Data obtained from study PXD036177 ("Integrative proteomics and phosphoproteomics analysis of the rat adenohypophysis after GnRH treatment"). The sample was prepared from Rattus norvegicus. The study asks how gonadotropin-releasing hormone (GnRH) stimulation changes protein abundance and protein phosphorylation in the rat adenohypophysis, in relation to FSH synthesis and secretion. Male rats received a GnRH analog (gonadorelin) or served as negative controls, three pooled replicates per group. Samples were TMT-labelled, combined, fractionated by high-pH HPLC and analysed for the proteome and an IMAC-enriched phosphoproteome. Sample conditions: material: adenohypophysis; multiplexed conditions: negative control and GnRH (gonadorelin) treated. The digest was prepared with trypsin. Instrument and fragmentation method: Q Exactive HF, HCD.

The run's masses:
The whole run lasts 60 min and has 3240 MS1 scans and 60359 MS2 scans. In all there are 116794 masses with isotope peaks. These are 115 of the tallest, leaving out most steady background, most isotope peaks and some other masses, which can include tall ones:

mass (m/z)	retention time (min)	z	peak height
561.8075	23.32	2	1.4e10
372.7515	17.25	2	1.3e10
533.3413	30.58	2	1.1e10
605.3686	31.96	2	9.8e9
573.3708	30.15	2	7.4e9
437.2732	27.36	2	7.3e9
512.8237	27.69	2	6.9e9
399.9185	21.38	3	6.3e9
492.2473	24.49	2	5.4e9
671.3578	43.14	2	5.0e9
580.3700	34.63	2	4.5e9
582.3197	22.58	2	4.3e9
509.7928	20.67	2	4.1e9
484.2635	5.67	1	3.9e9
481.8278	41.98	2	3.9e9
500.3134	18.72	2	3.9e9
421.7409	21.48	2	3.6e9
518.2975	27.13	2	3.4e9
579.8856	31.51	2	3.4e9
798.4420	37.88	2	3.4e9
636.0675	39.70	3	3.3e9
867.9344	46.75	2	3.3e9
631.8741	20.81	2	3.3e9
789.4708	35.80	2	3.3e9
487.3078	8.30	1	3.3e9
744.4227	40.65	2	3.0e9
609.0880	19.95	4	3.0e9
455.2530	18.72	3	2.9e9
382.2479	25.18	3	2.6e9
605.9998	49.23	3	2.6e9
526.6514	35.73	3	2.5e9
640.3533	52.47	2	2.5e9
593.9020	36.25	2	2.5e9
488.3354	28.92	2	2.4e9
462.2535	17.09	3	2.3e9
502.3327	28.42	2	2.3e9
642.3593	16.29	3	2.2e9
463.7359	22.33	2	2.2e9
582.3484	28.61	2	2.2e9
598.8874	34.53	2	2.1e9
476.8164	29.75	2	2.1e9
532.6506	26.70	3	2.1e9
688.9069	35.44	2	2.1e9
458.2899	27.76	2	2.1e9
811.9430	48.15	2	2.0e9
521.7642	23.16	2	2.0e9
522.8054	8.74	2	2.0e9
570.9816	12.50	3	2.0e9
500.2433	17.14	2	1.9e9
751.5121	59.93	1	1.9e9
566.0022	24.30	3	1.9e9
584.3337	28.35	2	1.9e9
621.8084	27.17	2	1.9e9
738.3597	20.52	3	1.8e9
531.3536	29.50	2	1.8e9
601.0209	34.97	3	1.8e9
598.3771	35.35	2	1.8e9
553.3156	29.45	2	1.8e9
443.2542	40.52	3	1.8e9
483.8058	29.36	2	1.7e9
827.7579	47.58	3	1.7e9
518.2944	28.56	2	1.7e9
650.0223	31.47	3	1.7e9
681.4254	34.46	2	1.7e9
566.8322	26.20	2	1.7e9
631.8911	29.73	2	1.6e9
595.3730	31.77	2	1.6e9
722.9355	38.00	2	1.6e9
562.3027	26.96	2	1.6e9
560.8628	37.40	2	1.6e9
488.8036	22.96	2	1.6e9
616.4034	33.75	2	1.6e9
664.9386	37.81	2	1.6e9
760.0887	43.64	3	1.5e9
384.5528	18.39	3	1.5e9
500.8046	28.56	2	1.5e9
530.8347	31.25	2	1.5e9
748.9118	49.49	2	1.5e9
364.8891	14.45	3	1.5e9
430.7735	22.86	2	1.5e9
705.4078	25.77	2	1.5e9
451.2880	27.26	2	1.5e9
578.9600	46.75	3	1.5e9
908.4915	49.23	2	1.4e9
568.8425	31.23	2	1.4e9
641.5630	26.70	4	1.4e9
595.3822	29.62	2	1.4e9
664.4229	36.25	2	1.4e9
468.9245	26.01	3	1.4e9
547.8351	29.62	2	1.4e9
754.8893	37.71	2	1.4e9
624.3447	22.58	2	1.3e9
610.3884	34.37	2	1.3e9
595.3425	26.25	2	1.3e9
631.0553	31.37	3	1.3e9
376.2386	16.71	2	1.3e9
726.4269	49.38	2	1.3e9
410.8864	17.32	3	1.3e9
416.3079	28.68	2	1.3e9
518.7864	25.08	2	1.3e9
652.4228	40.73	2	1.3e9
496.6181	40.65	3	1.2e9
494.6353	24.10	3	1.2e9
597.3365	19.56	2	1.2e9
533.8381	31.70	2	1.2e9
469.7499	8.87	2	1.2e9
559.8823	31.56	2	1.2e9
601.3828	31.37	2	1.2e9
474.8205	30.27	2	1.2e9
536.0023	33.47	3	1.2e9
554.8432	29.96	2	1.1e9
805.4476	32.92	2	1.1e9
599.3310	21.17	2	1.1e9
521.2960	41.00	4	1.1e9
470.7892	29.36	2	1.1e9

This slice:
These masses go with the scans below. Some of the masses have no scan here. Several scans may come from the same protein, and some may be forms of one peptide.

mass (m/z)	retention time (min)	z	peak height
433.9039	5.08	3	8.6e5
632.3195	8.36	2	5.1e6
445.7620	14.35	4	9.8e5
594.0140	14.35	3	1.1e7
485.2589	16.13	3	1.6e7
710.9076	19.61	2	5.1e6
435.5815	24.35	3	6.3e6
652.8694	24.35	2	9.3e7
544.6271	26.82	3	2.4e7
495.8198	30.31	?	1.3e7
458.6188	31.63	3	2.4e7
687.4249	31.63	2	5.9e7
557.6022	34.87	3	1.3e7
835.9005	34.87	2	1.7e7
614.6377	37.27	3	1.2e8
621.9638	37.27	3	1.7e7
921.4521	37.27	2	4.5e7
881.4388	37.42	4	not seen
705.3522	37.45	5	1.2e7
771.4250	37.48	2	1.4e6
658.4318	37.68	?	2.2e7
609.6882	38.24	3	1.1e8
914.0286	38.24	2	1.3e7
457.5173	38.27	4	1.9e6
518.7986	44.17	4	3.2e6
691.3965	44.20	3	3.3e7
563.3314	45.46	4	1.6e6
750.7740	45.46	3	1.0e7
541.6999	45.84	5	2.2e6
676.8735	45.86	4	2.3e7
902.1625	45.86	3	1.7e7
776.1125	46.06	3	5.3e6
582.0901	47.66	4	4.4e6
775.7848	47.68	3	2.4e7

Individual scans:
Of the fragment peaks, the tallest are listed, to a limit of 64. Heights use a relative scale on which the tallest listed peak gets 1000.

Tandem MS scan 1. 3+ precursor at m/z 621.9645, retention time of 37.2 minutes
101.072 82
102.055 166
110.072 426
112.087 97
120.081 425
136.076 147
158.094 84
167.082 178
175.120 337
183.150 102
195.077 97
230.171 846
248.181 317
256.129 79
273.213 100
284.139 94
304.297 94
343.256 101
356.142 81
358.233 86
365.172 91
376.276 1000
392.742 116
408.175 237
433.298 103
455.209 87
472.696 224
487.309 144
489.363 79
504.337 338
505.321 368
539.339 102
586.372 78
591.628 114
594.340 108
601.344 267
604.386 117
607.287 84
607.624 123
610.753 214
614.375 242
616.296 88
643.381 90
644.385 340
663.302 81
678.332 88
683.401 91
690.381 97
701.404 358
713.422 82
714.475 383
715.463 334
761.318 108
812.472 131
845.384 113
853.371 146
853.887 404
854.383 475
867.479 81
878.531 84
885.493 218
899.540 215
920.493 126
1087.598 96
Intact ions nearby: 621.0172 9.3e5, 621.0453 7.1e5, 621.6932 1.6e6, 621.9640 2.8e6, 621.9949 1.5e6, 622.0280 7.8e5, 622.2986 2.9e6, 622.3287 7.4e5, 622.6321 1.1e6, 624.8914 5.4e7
Possible peptides: unassigned

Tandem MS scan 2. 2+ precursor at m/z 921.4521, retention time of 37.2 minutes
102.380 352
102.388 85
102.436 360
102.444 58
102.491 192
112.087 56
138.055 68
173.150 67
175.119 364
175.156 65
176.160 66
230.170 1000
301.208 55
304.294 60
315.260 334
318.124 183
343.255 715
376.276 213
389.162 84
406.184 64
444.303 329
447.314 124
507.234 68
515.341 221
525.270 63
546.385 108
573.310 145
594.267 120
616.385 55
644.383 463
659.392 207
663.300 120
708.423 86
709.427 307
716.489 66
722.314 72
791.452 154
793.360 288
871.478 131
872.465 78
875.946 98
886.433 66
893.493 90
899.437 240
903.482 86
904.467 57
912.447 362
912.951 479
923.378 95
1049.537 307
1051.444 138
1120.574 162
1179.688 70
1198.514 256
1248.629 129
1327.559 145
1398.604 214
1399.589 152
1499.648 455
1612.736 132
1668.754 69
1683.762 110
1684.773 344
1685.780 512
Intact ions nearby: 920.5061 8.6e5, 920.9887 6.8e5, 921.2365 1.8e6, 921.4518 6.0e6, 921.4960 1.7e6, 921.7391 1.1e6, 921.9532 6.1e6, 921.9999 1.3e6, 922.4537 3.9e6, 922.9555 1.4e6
Possible peptides:
- (tmt)-LTAEFEEAQSTAC(cam)R, 99%
Assigned peaks:
* 112.087 = imm R-NH3
* 175.119 = y_1
* 230.170 = cleaved tag
* 315.260 = a_1
* 318.124 = y_2-NH3
* 343.255 = b_1
* 389.162 = y_3-NH3
* 406.184 = y_3
* 444.303 = b_2
* 507.234 = y_4
* 515.341 = b_3
* 594.267 = y_5
* 616.385 = a_4
* 644.383 = b_4
* 791.452 = b_5
* 793.360 = y_7
* 912.447 = p-H2O^2
* 912.951 = p-H2O^2 13C
* 1049.537 = b_7
* 1051.444 = y_9
* 1120.574 = b_8
* 1198.514 = y_10
* 1248.629 = b_9
* 1327.559 = y_11
* 1398.604 = y_12
* 1499.648 = y_13

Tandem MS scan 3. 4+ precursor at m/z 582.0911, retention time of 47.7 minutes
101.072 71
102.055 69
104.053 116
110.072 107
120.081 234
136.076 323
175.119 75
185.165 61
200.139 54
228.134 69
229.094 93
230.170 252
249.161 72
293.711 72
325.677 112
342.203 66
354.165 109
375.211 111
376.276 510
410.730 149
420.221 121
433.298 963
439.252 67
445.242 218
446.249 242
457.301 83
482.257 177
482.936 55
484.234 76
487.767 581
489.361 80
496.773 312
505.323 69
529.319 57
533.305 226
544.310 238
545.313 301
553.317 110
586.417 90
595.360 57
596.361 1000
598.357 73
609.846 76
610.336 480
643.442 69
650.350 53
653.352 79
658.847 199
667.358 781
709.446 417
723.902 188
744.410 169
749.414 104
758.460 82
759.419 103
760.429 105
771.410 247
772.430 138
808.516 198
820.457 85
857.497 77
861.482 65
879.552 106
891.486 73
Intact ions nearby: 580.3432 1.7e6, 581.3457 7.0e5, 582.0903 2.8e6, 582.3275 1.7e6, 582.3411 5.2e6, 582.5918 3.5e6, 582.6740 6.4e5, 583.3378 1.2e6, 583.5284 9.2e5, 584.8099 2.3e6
Possible peptides:
- (tmt)-DHPAVAATLNNLAVLYGK(tmt), 99%
Assigned peaks:
* 110.072 = imm H
* 136.076 = imm Y
* 200.139 = int. LN-CO
* 228.134 = int. LN
* 229.094 = int. NN
* 230.170 = cleaved tag
* 325.677 = b_4^2
* 375.211 = b_5^2
* 376.276 = y_1
* 410.730 = b_6^2
* 433.298 = y_2
* 446.249 = b_7^2
* 482.257 = b_2
* 487.767 = b_8-H2O^2
* 496.773 = b_8^2
* 544.310 = b_9-H2O^2
* 553.317 = b_9^2
* 596.361 = y_3
* 610.336 = b_10^2
* 650.350 = b_4
* 658.847 = b_11-NH3^2
* 667.358 = b_11^2
* 709.446 = y_4
* 723.902 = b_12^2
* 749.414 = b_5
* 759.419 = b_13^2
* 808.516 = y_5
* 820.457 = b_6
* 879.552 = y_6
* 891.486 = b_7

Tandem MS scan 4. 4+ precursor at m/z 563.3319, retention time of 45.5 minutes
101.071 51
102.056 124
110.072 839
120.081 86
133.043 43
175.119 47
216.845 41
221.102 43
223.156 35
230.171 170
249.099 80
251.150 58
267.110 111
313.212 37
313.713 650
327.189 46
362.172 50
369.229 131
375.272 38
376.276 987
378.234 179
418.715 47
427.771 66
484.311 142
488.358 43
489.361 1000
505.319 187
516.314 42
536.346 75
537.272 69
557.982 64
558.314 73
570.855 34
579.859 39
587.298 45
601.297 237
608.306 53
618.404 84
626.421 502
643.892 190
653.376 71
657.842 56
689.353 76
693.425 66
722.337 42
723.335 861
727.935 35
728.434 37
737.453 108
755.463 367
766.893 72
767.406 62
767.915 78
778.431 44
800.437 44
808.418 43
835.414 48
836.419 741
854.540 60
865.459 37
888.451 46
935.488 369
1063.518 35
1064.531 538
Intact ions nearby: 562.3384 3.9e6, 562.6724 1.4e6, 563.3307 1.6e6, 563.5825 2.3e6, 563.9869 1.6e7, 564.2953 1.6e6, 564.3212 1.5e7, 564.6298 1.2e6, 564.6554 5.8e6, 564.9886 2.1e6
Possible peptides:
- (tmt)-LK(tmt)ELESQVSC(cam)LEK(tmt), 99%
Assigned peaks:
* 101.071 = imm Q
* 102.056 = imm E
* 133.043 = imm C(cam)
* 230.171 = cleaved tag
* 376.276 = y_1
* 505.319 = y_2
* 536.346 = b_5^2
* 570.855 = b_6-H2O^2
* 579.859 = b_6^2
* 618.404 = y_3
* 643.892 = b_7^2
* 693.425 = b_8^2
* 727.935 = b_9-H2O^2
* 728.434 = b_9-NH3^2
* 766.893 = y_11-H2O^2
* 778.431 = y_4
* 865.459 = y_5
Likely also present: (tmt)-FC(cam)ADLVEHLK(tmt) [z=3] - y_2 489.361, b_2 537.272, b_3 608.306, y_3 626.421, b_4 723.335, y_4 755.463, b_5 836.419, b_6 935.488, b_7 1064.531

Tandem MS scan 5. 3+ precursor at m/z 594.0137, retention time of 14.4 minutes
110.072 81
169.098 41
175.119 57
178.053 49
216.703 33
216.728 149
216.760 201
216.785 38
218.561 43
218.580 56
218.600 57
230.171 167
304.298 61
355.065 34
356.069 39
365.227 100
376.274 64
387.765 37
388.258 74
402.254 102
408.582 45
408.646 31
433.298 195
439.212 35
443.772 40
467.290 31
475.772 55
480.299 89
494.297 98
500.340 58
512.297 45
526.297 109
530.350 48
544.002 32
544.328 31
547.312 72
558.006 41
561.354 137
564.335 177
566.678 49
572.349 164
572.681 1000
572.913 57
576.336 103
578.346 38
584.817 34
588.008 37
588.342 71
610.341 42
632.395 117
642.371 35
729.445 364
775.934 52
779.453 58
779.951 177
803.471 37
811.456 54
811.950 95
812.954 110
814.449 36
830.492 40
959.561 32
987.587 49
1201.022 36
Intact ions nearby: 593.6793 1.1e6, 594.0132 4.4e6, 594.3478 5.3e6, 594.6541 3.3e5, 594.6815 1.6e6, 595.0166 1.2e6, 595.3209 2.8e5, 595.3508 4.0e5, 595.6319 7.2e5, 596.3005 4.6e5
Possible peptides:
- (tmt)-K(tmt)SEM(ox)TPAQGK(tmt), 99%
Assigned peaks:
* 230.171 = cleaved tag
* 365.227 = y_5^2
* 376.274 = y_1
* 402.254 = b_3^2
* 433.298 = y_2
* 475.772 = b_4^2
* 526.297 = b_5^2
* 544.328 = y_3-NH3
* 561.354 = y_3
* 572.681 = p-CH4SO^3
* 588.008 = p-H2O^3
* 588.342 = p-NH3^3
* 610.341 = b_7^2
* 632.395 = y_4
* 729.445 = y_5
* 830.492 = y_6
* 987.587 = b_5-CH4SO

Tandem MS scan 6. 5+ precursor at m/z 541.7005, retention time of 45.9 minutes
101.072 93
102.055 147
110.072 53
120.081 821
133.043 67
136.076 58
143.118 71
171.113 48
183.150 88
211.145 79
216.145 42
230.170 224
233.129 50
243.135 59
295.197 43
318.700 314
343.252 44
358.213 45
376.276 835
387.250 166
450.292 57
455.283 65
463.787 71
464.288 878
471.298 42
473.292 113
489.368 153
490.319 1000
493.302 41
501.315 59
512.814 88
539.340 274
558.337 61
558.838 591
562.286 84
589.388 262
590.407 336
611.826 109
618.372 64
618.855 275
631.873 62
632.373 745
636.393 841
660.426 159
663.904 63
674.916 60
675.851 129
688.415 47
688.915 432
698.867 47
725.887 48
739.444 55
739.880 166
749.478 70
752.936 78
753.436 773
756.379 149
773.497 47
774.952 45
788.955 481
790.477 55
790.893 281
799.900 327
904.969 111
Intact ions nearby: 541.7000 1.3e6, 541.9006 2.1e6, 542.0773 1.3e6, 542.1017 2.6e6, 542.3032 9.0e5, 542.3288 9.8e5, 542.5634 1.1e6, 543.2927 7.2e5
Possible peptides:
- (tmt)-K(tmt)GEPGPPDC(cam)DSPLFLPYK(tmt), 99%
Assigned peaks:
* 102.055 = imm E
* 120.081 = imm F
* 133.043 = imm C(cam)
* 136.076 = imm Y
* 183.150 = int. PL-CO
* 211.145 = int. PL
* 230.170 = cleaved tag
* 318.700 = y_3^2
* 358.213 = int. PLF
* 376.276 = y_1
* 387.250 = b_3^2
* 455.283 = b_5-H2O^2
* 464.288 = b_5^2
* 471.298 = int. PLFL
* 512.814 = b_6^2
* 539.340 = y_2
* 618.855 = b_8^2
* 636.393 = y_3
* 698.867 = b_9^2
* 725.887 = y_10-H2O^2
* 749.478 = y_4
* 756.379 = b_10^2
* 773.497 = b_3
* 790.893 = b_11-H2O^2
* 799.900 = b_11^2
* 904.969 = b_13^2

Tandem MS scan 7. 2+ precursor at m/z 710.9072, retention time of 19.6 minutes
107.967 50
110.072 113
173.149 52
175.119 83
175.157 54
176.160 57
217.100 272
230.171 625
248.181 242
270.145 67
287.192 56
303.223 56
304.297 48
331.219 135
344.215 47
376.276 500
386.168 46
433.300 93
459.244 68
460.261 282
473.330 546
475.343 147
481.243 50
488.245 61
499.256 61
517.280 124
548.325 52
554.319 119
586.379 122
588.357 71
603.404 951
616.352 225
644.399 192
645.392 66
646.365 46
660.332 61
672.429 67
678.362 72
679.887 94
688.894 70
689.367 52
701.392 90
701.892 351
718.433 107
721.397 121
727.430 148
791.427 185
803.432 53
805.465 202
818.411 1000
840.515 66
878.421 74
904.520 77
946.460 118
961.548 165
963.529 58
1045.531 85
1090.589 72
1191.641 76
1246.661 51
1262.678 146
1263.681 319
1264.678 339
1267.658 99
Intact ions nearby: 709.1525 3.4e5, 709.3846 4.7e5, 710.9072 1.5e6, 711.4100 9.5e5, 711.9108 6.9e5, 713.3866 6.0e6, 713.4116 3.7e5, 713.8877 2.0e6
Possible peptides:
- (tmt)-TEGVSN(deam)QVK(tmt), 99%
Assigned peaks:
* 230.171 = cleaved tag
* 303.223 = a_1
* 331.219 = b_1
* 376.276 = y_1
* 460.261 = b_2
* 475.343 = y_2
* 517.280 = b_3
* 586.379 = y_3-NH3
* 588.357 = a_4
* 603.404 = y_3
* 616.352 = b_4
* 701.392 = y_4-NH3
* 701.892 = p-H2O^2
* 718.433 = y_4
* 805.465 = y_5
* 818.411 = b_6
* 904.520 = y_6
* 946.460 = b_7
* 961.548 = y_7
* 1045.531 = b_8
* 1090.589 = y_8

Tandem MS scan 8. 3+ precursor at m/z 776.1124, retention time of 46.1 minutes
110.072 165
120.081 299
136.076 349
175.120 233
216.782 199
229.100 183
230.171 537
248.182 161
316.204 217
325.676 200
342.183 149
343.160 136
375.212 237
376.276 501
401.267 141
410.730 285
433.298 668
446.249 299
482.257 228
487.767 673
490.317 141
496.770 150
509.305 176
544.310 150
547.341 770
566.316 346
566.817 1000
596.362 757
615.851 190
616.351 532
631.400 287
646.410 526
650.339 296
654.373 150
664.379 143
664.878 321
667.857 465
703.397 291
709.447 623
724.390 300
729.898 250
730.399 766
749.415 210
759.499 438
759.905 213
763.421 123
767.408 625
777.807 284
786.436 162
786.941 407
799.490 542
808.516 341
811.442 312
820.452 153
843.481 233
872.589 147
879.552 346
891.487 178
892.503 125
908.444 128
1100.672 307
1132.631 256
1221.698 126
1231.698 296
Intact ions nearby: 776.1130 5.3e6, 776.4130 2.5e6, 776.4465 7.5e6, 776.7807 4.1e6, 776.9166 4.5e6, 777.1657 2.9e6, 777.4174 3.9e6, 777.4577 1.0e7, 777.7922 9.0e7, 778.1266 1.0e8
Possible peptides:
- (tmt)-DHPAVAATLNN(deam)LAVLYGK(tmt), 50%
- (tmt)-DHPAVAATLN(deam)NLAVLYGK(tmt), 50%
These differ only in where the modification sits.
Assigned peaks (top candidate):
* 110.072 = imm H
* 136.076 = imm Y
* 230.171 = cleaved tag
* 325.676 = b_4^2
* 343.160 = int. LNN(deam)
* 375.212 = b_5^2
* 376.276 = y_1
* 410.730 = b_6^2
* 433.298 = y_2
* 446.249 = b_7^2
* 482.257 = b_2
* 487.767 = b_8-H2O^2
* 496.770 = b_8^2
* 544.310 = b_9-H2O^2
* 596.362 = y_3
* 650.339 = b_4
* 667.857 = b_11^2
* 709.447 = y_4
* 724.390 = b_12^2
* 749.415 = b_5
* 759.905 = b_13^2
* 808.516 = y_5
* 820.452 = b_6
* 879.552 = y_6
* 891.487 = b_7
* 1221.698 = y_9

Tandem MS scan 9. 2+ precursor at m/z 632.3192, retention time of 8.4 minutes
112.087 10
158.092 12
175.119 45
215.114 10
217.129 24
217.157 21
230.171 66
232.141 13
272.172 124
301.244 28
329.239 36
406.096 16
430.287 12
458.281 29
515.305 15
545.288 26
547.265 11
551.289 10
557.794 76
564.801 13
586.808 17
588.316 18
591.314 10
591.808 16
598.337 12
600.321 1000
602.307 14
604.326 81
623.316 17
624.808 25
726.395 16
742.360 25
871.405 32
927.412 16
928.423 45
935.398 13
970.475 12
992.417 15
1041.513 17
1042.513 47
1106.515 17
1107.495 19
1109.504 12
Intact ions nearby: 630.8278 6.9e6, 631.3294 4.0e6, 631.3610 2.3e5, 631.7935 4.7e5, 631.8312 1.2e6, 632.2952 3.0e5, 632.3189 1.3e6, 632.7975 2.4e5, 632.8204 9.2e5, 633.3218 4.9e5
Possible peptides:
- (tmt)-VEGM(ox)QNQGR, 90%
Assigned peaks:
* 112.087 = imm R-NH3
* 158.092 = y_1-NH3
* 175.119 = y_1
* 215.114 = y_2-NH3
* 230.171 = cleaved tag
* 232.141 = y_2
* 301.244 = a_1
* 329.239 = b_1
* 430.287 = a_2
* 458.281 = b_2
* 515.305 = b_3
* 598.337 = b_4-CH4SO
* 600.321 = p-CH4SO^2
* 602.307 = y_5
* 623.316 = p-H2O^2
* 726.395 = b_5-CH4SO
* 742.360 = y_7-CH4SO
* 871.405 = y_8-CH4SO
* 935.398 = y_8

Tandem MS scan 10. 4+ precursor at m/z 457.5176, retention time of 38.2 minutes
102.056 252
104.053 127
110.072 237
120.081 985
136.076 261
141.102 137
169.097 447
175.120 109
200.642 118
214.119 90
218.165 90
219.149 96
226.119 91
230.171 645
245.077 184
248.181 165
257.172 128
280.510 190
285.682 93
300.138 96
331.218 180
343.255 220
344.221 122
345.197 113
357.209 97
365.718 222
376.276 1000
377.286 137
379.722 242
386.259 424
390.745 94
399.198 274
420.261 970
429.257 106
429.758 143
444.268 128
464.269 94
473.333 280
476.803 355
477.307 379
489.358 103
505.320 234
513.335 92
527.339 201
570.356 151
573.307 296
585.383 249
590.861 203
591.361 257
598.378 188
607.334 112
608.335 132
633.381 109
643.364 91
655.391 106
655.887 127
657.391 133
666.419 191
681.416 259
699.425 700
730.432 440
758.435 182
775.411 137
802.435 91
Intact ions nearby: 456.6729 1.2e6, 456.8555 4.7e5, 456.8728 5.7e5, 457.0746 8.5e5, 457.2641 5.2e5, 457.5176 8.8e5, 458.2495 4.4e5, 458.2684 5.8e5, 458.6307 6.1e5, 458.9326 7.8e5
Possible peptides:
- (tmt)-TPVATVPAMPQEK(tmt), 99%
Assigned peaks:
* 102.056 = imm E
* 104.053 = imm M
* 230.171 = cleaved tag
* 300.138 = int. PAM
* 331.218 = b_1
* 357.209 = y_4-NH3^2
* 365.718 = y_4^2
* 376.276 = y_1
* 505.320 = y_2
* 527.339 = b_3
* 598.378 = b_4
* 633.381 = y_3
* 681.416 = b_5-H2O
* 699.425 = b_5
* 730.432 = y_4

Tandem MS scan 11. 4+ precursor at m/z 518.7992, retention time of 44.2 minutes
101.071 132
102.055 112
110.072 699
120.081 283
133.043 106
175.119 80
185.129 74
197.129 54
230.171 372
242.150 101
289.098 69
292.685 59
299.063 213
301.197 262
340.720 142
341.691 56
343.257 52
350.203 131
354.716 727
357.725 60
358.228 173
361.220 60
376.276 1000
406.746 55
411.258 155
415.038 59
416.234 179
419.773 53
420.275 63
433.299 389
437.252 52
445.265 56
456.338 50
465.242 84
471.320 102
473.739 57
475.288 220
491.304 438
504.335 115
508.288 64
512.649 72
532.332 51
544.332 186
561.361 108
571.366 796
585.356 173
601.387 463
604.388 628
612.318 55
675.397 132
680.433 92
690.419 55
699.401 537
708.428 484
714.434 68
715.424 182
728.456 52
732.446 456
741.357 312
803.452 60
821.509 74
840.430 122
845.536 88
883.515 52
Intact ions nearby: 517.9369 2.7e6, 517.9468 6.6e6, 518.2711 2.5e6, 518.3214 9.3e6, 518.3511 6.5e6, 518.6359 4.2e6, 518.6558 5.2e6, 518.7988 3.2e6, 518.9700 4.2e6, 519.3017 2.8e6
Possible peptides:
- (tmt)-QLNNLALLC(cam)QNQGK(tmt), 99%
Assigned peaks:
* 101.071 = imm Q
* 133.043 = imm C(cam)
* 230.171 = cleaved tag
* 358.228 = b_1
* 376.276 = y_1
* 433.299 = y_2
* 471.320 = b_2
* 473.739 = y_6-NH3^2
* 544.332 = y_3-NH3
* 561.361 = y_3
* 585.356 = b_3
* 675.397 = y_4
* 699.401 = b_4
* 803.452 = y_5
* 883.515 = b_6
Likely also present: (tmt)-LLDHLQLDK(tmt) [z=3] - b_2 456.338, y_2 491.304, b_3 571.366, y_3 604.388, b_4 708.428, y_4 732.446, b_5 821.509

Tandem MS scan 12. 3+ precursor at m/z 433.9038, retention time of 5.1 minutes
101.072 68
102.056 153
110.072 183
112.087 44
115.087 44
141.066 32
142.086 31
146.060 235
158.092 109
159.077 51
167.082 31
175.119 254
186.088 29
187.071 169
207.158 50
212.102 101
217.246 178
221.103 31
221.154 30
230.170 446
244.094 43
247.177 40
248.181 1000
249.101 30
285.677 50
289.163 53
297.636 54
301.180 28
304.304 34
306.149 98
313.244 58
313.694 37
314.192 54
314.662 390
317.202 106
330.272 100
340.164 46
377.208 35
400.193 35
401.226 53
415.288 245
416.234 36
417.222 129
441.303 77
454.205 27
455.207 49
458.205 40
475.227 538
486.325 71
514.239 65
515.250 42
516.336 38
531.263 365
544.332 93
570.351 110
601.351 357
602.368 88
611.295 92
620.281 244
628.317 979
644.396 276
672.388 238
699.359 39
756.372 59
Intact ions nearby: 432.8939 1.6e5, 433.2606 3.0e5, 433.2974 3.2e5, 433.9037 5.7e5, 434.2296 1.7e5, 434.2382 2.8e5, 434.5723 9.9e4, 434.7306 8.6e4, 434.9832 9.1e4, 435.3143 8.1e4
Possible peptides:
- K(tmt)GEGAPNQNR, 98%
Assigned peaks:
* 101.072 = imm Q
* 102.056 = imm E
* 112.087 = imm R-NH3
* 158.092 = y_1-NH3
* 159.077 = int. GE-CO
* 175.119 = y_1
* 187.071 = int. GE
* 212.102 = int. PN
* 230.170 = cleaved tag
* 244.094 = int. GEG
* 289.163 = y_2
* 301.180 = b_4^2
* 306.149 = y_5-NH3^2
* 314.662 = y_5^2
* 330.272 = a_1
* 340.164 = int. PNQ
* 400.193 = y_3-NH3
* 415.288 = b_2
* 417.222 = y_3
* 454.205 = int. PNQN
* 514.239 = y_4-NH3
* 516.336 = a_3
* 531.263 = y_4
* 544.332 = b_3
* 601.351 = b_4
* 611.295 = y_5-NH3
* 628.317 = y_5
* 644.396 = a_5
* 672.388 = b_5
* 699.359 = y_6
* 756.372 = y_7

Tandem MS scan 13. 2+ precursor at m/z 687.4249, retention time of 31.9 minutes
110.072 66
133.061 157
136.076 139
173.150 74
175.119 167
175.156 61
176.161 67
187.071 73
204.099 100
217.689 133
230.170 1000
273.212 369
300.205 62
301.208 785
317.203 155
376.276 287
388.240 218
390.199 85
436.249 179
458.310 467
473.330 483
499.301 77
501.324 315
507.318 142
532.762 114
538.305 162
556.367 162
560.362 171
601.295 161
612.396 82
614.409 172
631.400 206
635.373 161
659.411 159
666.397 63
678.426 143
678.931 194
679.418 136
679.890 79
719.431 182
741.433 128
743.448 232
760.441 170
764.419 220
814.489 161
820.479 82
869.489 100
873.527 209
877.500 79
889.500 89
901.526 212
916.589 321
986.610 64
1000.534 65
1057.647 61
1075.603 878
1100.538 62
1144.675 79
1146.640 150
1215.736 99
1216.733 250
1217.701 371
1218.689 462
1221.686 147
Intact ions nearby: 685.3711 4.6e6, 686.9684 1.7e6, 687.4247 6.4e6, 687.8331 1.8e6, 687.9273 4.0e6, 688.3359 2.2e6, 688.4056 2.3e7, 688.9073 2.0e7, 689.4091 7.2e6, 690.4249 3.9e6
Possible peptides:
- (tmt)-SAILEASPK(tmt), 99%
Assigned peaks:
* 230.170 = cleaved tag
* 317.203 = b_1
* 376.276 = y_1
* 388.240 = b_2
* 473.330 = y_2
* 501.324 = b_3
* 560.362 = y_3
* 614.409 = b_4
* 631.400 = y_4
* 678.426 = p-H2O^2
* 678.931 = p-H2O^2 13C
* 743.448 = b_5
* 760.441 = y_5
* 814.489 = b_6
* 873.527 = y_6
* 901.526 = b_7
* 986.610 = y_7
* 1057.647 = y_8
Likely also present: (tmt)-APTIEQMK(tmt) [z=2] - y_2 507.318, b_4 612.396, y_3 635.373, b_5 741.433, y_4 764.419, y_5 877.500, b_7 1000.534, y_7 1075.603

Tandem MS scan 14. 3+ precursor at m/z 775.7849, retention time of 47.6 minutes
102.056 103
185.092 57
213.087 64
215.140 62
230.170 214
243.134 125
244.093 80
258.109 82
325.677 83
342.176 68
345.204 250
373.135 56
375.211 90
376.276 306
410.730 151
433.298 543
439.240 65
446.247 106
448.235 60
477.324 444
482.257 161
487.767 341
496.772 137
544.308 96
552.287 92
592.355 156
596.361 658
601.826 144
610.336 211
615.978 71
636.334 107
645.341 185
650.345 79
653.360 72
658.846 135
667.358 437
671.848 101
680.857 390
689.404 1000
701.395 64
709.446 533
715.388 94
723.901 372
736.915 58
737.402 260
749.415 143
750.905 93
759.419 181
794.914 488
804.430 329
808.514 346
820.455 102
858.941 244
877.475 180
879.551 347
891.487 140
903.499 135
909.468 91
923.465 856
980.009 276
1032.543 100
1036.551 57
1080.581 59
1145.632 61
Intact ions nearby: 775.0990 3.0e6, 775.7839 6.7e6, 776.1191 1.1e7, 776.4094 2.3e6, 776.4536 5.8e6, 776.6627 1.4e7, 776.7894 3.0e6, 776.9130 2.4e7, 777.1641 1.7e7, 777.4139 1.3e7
Same neutral mass as scan 3, in a different charge state and at about the same time. Shared peaks include scan 3's b_12^2, b_13^2, y_1, y_2, y_3, y_4, y_5 and y_6.
Possible peptides:
- (tmt)-DHPAVAATLNNLAVLYGK(tmt), 99%
Assigned peaks:
* 215.140 = int. TL
* 230.170 = cleaved tag
* 325.677 = b_4^2
* 342.176 = int. LNN
* 375.211 = b_5^2
* 376.276 = y_1
* 410.730 = b_6^2
* 433.298 = y_2
* 446.247 = b_7^2
* 482.257 = b_2
* 487.767 = b_8-H2O^2
* 496.772 = b_8^2
* 544.308 = b_9-H2O^2
* 596.361 = y_3
* 601.826 = b_10-NH3^2
* 610.336 = b_10^2
* 650.345 = b_4
* 658.846 = b_11-NH3^2
* 667.358 = b_11^2
* 709.446 = y_4
* 715.388 = b_12-NH3^2
* 723.901 = b_12^2
* 749.415 = b_5
* 750.905 = b_13-NH3^2
* 759.419 = b_13^2
* 808.514 = y_5
* 820.455 = b_6
* 879.551 = y_6
* 891.487 = b_7

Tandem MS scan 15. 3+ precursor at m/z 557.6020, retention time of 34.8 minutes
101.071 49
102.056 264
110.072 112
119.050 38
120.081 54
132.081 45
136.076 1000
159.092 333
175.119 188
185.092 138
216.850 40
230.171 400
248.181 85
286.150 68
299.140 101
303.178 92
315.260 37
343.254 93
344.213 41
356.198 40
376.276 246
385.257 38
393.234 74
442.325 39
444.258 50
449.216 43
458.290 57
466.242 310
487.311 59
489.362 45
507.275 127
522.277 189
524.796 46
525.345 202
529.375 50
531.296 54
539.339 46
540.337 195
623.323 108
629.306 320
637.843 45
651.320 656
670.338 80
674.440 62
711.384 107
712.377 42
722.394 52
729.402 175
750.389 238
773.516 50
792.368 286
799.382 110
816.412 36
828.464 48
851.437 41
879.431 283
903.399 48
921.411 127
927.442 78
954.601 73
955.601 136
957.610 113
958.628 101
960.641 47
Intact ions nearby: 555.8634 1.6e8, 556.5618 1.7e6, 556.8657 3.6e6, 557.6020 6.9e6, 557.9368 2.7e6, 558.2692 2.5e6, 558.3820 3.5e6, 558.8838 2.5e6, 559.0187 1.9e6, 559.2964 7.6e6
Possible peptides:
- (tmt)-YEEVEYYYQR, 99%
Assigned peaks:
* 101.071 = imm Q
* 102.056 = imm E
* 136.076 = imm Y
* 175.119 = y_1
* 230.171 = cleaved tag
* 286.150 = y_2-NH3
* 303.178 = y_2
* 393.234 = b_1
* 449.216 = y_3-NH3
* 466.242 = y_3
* 522.277 = b_2
* 623.323 = a_3
* 629.306 = y_4
* 651.320 = b_3
* 722.394 = a_4
* 750.389 = b_4
* 792.368 = y_5
* 851.437 = a_5
* 879.431 = b_5
* 903.399 = y_6-H2O
* 921.411 = y_6

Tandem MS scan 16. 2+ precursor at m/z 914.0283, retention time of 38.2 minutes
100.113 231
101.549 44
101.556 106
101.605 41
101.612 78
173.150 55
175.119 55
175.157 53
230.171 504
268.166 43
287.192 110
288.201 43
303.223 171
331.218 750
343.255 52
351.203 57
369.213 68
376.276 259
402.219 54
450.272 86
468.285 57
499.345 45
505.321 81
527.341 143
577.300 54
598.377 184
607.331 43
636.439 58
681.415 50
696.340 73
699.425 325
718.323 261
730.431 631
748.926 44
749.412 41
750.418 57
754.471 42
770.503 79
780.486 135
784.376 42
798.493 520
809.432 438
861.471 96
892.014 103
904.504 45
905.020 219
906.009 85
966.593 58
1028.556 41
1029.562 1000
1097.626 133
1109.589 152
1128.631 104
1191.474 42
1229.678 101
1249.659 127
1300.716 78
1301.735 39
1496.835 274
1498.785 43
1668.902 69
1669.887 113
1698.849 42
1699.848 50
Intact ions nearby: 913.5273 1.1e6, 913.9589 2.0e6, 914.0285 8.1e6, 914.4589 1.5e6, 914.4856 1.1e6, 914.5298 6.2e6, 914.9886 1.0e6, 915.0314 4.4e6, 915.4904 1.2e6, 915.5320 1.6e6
The same neutral mass as scan 10, in a different charge state and at about the same time. The peaks in common include scan 10's b_1, b_3, b_4, b_5, y_1, y_2 and y_4.
Possible peptides:
- (tmt)-TPVATVPAMPQEK(tmt), 99%
Assigned peaks:
* 230.171 = cleaved tag
* 268.166 = int. PVA
* 303.223 = a_1
* 331.218 = b_1
* 369.213 = int. PVAT
* 376.276 = y_1
* 468.285 = int. PVATV
* 499.345 = a_3
* 505.321 = y_2
* 527.341 = b_3
* 598.377 = b_4
* 681.415 = b_5-H2O
* 699.425 = b_5
* 730.431 = y_4
* 748.926 = y_12^2
* 770.503 = a_6
* 780.486 = b_6-H2O
* 798.493 = b_6
* 861.471 = y_5
* 905.020 = p-H2O^2
* 966.593 = b_8
* 1029.562 = y_7
* 1097.626 = b_9
* 1128.631 = y_8
* 1229.678 = y_9
* 1300.716 = y_10
* 1496.835 = y_12

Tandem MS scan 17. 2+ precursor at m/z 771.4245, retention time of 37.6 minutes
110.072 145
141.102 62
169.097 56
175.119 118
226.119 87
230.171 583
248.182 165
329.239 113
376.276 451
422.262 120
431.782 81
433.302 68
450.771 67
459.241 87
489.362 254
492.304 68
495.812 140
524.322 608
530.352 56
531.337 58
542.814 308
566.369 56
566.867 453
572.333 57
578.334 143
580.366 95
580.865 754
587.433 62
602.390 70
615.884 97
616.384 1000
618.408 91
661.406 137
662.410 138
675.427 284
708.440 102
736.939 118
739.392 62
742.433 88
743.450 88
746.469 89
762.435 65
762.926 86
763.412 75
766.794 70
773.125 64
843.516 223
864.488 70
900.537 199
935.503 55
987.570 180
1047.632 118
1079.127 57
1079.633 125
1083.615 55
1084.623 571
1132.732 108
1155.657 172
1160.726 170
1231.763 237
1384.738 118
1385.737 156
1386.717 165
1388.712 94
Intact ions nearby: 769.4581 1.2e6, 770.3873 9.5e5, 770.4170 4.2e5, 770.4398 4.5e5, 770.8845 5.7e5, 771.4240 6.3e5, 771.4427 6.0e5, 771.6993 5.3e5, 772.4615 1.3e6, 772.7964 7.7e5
Possible peptides:
- (tmt)-NN(deam)LASC(cam)YLK(tmt), 30%
- (tmt)-N(deam)NLASC(cam)YLK(tmt), 5%
These differ only in where the modification sits.
Assigned peaks (top candidate):
* 230.171 = cleaved tag
* 376.276 = y_1
* 459.241 = b_2
* 489.362 = y_2
* 572.333 = b_3
* 1083.615 = y_7

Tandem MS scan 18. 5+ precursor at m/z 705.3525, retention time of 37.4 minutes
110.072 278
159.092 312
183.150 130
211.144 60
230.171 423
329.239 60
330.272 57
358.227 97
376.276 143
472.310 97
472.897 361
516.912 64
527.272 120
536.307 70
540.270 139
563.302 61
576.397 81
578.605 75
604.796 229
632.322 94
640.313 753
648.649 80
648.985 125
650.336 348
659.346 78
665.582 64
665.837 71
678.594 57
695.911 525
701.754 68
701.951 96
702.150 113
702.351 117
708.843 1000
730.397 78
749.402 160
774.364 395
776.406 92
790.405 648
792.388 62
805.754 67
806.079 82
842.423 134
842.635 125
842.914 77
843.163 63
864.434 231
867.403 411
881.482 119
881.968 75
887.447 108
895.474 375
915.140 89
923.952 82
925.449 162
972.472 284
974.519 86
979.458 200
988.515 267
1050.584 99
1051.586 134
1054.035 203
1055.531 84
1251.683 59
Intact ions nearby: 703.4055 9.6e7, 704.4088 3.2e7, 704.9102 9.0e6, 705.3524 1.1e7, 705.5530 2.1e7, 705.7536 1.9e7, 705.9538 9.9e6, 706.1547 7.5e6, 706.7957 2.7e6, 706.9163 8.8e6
Possible peptides:
- (tmt)-EFGSVDDENK(tmt)PIWMHAEEREEC(cam)K(tmt), 99%
Assigned peaks:
* 110.072 = imm H
* 159.092 = imm W
* 183.150 = int. PI-CO
* 211.144 = int. PI
* 230.171 = cleaved tag
* 376.276 = y_1
* 472.310 = int. NK(tmt)
* 472.897 = y_9^3
* 536.307 = y_2
* 540.270 = y_6^2
* 563.302 = b_3
* 578.605 = y_11^3
* 604.796 = y_7^2
* 632.322 = b_4-H2O
* 640.313 = y_8^2
* 648.649 = y_13^3
* 648.985 = y_13^3 13C
* 650.336 = b_4
* 701.754 = p-H2O^5
* 701.951 = p-NH3^5
* 702.150 = p-NH3^5 13C
* 702.351 = p-NH3^5 13C2
* 708.843 = y_9^2
* 749.402 = b_5
* 774.364 = y_10^2
* 790.405 = b_10^2
* 805.754 = y_15^3
* 864.434 = b_6
* 867.403 = y_11^2
* 895.474 = b_12^2
* 923.952 = y_12^2
* 925.449 = y_18^3
* 972.472 = y_13^2
* 979.458 = b_7
* 988.515 = b_13^2
* 1054.035 = b_14^2

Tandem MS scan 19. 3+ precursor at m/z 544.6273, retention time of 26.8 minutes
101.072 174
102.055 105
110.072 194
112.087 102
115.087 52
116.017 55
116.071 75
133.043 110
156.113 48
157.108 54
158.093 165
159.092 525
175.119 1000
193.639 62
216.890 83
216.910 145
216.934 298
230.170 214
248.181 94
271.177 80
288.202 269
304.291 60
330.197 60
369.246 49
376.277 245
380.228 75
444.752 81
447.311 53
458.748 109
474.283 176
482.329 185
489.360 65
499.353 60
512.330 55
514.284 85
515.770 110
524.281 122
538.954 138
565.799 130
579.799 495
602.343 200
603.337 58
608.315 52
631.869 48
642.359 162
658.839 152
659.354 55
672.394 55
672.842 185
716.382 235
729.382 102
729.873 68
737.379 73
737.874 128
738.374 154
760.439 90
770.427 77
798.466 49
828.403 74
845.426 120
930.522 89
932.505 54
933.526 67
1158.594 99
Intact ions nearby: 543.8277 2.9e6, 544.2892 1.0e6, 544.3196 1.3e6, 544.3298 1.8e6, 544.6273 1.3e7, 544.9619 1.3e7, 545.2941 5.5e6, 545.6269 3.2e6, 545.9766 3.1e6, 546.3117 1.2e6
Possible peptides:
- (tmt)-RLC(cam)QENQWLR, 99%
Assigned peaks:
* 101.072 = imm Q
* 102.055 = imm E
* 112.087 = imm R-NH3
* 133.043 = imm C(cam)
* 157.108 = y_1-H2O
* 158.093 = y_1-NH3
* 159.092 = imm W
* 175.119 = y_1
* 193.639 = b_1^2
* 230.170 = cleaved tag
* 271.177 = y_2-NH3
* 288.202 = y_2
* 330.197 = b_3^2
* 458.748 = b_5^2
* 474.283 = y_3
* 482.329 = b_2-NH3
* 499.353 = b_2
* 515.770 = b_6^2
* 538.954 = p-NH3^3
* 579.799 = b_7^2
* 602.343 = y_4
* 642.359 = b_3-NH3
* 672.842 = b_8^2
* 716.382 = y_5
* 729.382 = b_9^2
* 770.427 = b_4-NH3
* 828.403 = y_6-NH3
* 845.426 = y_6
* 1158.594 = b_7

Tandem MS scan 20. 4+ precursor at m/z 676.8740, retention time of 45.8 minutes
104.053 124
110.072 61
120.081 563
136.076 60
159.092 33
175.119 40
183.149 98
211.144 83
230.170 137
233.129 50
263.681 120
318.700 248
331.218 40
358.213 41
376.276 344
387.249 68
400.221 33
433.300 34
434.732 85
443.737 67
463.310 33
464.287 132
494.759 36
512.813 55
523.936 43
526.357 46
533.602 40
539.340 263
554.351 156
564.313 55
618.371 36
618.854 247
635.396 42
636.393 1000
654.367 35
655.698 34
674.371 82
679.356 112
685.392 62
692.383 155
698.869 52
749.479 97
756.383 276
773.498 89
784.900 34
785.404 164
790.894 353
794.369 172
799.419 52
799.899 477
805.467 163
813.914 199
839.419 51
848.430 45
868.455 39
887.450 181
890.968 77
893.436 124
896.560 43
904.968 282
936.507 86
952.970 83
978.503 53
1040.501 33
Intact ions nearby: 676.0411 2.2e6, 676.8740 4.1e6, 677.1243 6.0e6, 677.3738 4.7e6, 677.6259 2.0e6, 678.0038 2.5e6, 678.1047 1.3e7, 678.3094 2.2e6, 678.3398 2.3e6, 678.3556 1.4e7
Same neutral mass as scan 6, at another charge and at about the same time. Shared peaks include scan 6's b_10^2, b_11^2, b_13^2, y_1, y_2, y_3, y_3^2 and y_4.
Possible peptides:
- (tmt)-K(tmt)GEPGPPDC(cam)DSPLFLPYK(tmt), 99%
Assigned peaks:
* 120.081 = imm F
* 136.076 = imm Y
* 183.149 = int. PL-CO
* 211.144 = int. PL
* 230.170 = cleaved tag
* 318.700 = y_3^2
* 358.213 = int. PLF
* 376.276 = y_1
* 387.249 = b_3^2
* 464.287 = b_5^2
* 512.813 = b_6^2
* 539.340 = y_2
* 618.854 = b_8^2
* 636.393 = y_3
* 698.869 = b_9^2
* 749.479 = y_4
* 756.383 = b_10^2
* 773.498 = b_3
* 790.894 = b_11-H2O^2
* 799.899 = b_11^2
* 839.419 = b_12-H2O^2
* 848.430 = b_12^2
* 904.968 = b_13^2
* 978.503 = b_14^2

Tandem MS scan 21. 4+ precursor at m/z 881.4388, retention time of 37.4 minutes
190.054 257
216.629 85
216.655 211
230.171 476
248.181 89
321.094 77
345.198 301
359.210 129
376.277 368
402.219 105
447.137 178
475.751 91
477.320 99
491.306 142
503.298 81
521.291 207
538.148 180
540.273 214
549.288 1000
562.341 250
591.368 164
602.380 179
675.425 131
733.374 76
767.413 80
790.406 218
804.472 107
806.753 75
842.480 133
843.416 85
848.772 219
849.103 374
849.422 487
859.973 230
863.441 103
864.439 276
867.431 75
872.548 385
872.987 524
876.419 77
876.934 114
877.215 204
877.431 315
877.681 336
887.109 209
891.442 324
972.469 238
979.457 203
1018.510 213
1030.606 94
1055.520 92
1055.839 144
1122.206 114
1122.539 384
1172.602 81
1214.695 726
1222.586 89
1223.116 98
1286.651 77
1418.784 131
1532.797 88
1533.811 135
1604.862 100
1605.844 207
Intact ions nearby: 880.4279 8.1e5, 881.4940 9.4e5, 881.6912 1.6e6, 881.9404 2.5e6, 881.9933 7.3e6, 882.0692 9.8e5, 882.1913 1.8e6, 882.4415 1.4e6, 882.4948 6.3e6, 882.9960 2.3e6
Same neutral mass as scan 18, in a different charge state and at about the same time. The peaks in common include that scan's b_6, b_7, b_10^2, y_1, y_6^2 and y_13^2.
Possible peptides:
- (tmt)-EFGSVDDENK(tmt)PIWMHAEEREEC(cam)K(tmt), 90%
Assigned peaks:
* 230.171 = cleaved tag
* 359.210 = b_1
* 376.277 = y_1
* 475.751 = y_5^2
* 540.273 = y_6^2
* 790.406 = b_10^2
* 848.772 = y_16^3
* 849.103 = y_16^3 13C
* 864.439 = b_6
* 876.934 = p-H2O^4
* 887.109 = y_17^3
* 972.469 = y_13^2
* 979.457 = b_7
* 1055.520 = y_22^3
* 1222.586 = b_17^2
Likely also present: (tmt)-DGFPSGTPALNTK(tmt) [z=2] - b_2 402.219, b_3 549.288, y_3 591.368, b_5 733.374, y_6 872.548, b_7 891.442, y_8 1030.606, y_10 1214.695, y_12 1418.784

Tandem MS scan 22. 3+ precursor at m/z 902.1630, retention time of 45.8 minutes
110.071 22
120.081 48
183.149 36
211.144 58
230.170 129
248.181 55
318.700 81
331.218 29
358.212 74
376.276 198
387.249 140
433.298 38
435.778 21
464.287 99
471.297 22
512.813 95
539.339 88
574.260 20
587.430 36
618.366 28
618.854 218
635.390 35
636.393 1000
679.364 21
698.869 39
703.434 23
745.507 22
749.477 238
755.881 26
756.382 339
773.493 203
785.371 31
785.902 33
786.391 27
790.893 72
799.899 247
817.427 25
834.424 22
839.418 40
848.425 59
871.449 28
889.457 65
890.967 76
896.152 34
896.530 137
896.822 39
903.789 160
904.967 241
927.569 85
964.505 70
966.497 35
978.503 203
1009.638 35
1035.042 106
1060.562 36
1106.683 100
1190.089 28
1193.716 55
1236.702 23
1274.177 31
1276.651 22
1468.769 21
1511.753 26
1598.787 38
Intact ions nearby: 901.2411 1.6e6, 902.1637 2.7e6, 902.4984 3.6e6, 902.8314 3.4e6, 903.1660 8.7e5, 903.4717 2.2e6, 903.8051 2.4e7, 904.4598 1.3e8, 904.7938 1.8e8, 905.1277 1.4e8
The same neutral mass as scan 20, in a different charge state and at about the same time. Shared peaks include scan 20's b_12^2, b_13^2, b_14^2, y_1, y_2, y_3, y_3^2 and y_4.
Possible peptides:
- (tmt)-K(tmt)GEPGPPDC(cam)DSPLFLPYK(tmt), 99%
Assigned peaks:
* 120.081 = imm F
* 183.149 = int. PL-CO
* 211.144 = int. PL
* 230.170 = cleaved tag
* 318.700 = y_3^2
* 358.212 = int. PLF
* 376.276 = y_1
* 387.249 = b_3^2
* 435.778 = b_4^2
* 464.287 = b_5^2
* 471.297 = int. PLFL
* 512.813 = b_6^2
* 539.339 = y_2
* 587.430 = b_1
* 618.854 = b_8^2
* 636.393 = y_3
* 698.869 = b_9^2
* 749.477 = y_4
* 756.382 = b_10^2
* 773.493 = b_3
* 790.893 = b_11-H2O^2
* 799.899 = b_11^2
* 839.418 = b_12-H2O^2
* 848.425 = b_12^2
* 889.457 = y_13^2
* 896.152 = p-H2O^3
* 904.967 = b_13^2
* 927.569 = b_5
* 966.497 = y_15^2
* 978.503 = b_14^2
* 1009.638 = y_6
* 1035.042 = b_15^2
* 1106.683 = y_7
* 1193.716 = y_8
* 1236.702 = b_8
* 1468.769 = y_10
* 1511.753 = b_10
* 1598.787 = b_11

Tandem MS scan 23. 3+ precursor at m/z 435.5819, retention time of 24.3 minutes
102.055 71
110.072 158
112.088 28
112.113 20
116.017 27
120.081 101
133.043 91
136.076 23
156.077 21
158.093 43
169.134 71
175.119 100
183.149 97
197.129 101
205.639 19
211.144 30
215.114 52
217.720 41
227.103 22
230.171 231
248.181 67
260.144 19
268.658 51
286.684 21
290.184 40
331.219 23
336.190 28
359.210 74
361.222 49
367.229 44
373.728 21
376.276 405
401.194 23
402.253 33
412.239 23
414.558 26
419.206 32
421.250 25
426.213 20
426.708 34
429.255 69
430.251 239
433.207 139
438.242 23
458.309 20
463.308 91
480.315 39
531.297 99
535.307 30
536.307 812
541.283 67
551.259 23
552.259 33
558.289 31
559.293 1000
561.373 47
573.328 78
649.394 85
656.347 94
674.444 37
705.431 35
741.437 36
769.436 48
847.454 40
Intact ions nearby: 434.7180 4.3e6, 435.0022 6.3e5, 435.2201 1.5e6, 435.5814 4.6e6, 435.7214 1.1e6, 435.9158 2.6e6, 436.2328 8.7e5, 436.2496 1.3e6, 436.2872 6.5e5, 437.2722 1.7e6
Possible peptides:
- (tmt)-EAEPLC(cam)K(tmt), 99%
Assigned peaks:
* 102.055 = imm E
* 133.043 = imm C(cam)
* 183.149 = int. PL-CO
* 211.144 = int. PL
* 227.103 = int. EP
* 230.171 = cleaved tag
* 260.144 = y_2-NH3^2
* 268.658 = y_2^2
* 331.219 = a_1
* 359.210 = b_1
* 373.728 = y_4^2
* 376.276 = y_1
* 402.253 = a_2
* 412.239 = b_2-H2O
* 430.251 = b_2
* 438.242 = y_5^2
* 531.297 = a_3
* 536.307 = y_2
* 541.283 = b_3-H2O
* 559.293 = b_3
* 649.394 = y_3
* 656.347 = b_4
* 741.437 = a_5
* 769.436 = b_5

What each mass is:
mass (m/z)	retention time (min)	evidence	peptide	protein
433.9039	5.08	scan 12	K(tmt)GEGAPNQNR	Rrbp1
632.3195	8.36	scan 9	(tmt)-VEGM(ox)QNQGR	Rrbp1
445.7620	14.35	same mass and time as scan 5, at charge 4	(tmt)-K(tmt)SEM(ox)TPAQGK(tmt)	Rrbp1
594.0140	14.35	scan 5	(tmt)-K(tmt)SEM(ox)TPAQGK(tmt)	Rrbp1
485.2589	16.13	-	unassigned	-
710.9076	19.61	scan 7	(tmt)-TEGVSN(deam)QVK(tmt)	Rrbp1
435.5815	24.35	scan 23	(tmt)-EAEPLC(cam)K(tmt)	Klc1
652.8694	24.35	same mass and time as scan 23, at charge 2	(tmt)-EAEPLC(cam)K(tmt)	Klc1
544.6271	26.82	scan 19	(tmt)-RLC(cam)QENQWLR	Klc1 (or a close relative)
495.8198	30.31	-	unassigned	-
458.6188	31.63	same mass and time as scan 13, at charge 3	(tmt)-SAILEASPK(tmt)	Rrbp1
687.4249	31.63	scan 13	(tmt)-SAILEASPK(tmt)	Rrbp1
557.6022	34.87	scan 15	(tmt)-YEEVEYYYQR	Klc1
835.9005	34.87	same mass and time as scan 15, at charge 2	(tmt)-YEEVEYYYQR	Klc1
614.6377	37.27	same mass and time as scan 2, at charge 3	(tmt)-LTAEFEEAQSTAC(cam)R	Rrbp1
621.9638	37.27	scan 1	unassigned	-
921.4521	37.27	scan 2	(tmt)-LTAEFEEAQSTAC(cam)R	Rrbp1
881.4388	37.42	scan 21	(tmt)-EFGSVDDENK(tmt)PIWMHAEEREEC(cam)K(tmt)	Klc1
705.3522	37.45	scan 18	(tmt)-EFGSVDDENK(tmt)PIWMHAEEREEC(cam)K(tmt)	Klc1
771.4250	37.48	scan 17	(tmt)-NN(deam)LASC(cam)YLK(tmt) (only a guess)	Klc1 (or a close relative), if the peptide is right
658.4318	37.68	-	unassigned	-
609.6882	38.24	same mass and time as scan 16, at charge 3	(tmt)-TPVATVPAMPQEK(tmt)	Rrbp1
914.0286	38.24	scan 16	(tmt)-TPVATVPAMPQEK(tmt)	Rrbp1
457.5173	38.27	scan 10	(tmt)-TPVATVPAMPQEK(tmt)	Rrbp1
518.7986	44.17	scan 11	(tmt)-QLNNLALLC(cam)QNQGK(tmt)	Klc1 (or a close relative)
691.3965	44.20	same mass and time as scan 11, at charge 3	(tmt)-QLNNLALLC(cam)QNQGK(tmt)	Klc1 (or a close relative)
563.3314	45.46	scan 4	(tmt)-LK(tmt)ELESQVSC(cam)LEK(tmt)	Rrbp1
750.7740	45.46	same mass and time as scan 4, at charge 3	(tmt)-LK(tmt)ELESQVSC(cam)LEK(tmt)	Rrbp1
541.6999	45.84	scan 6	(tmt)-K(tmt)GEPGPPDC(cam)DSPLFLPYK(tmt)	Rrbp1
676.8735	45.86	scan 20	(tmt)-K(tmt)GEPGPPDC(cam)DSPLFLPYK(tmt)	Rrbp1
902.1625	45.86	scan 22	(tmt)-K(tmt)GEPGPPDC(cam)DSPLFLPYK(tmt)	Rrbp1
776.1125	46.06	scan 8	(tmt)-DHPAVAATLNN(deam)LAVLYGK(tmt) (site uncertain)	Klc1 (or a close relative)
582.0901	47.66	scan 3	(tmt)-DHPAVAATLNNLAVLYGK(tmt)	Klc1 (or a close relative)
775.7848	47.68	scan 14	(tmt)-DHPAVAATLNNLAVLYGK(tmt)	Klc1 (or a close relative)

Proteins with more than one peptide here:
- Scans 2, 4, 5, 6, 7, 9, 10, 12, 13, 16, 20 and 22: 9 peptides of Ribosome-binding protein 1 (Rrbp1, F1M853). These scans cover residues 119-131, 167-175, 522-530, 581-590, 602-610, 651-660, 684-701, 1036-1048 and 1354-1367 of its 1453 residues.
- Scans 3, 8, 11, 14, 15, 18, 19, 21 and 23: 6 peptides of Kinesin light chain 1 (Klc1, P37285). These scans cover residues 112-121, 292-309, 315-321, 341-364 and 415-437 of its 560 residues. 3 of the peptides could also come from a close relative. Scan 17 may belong here too.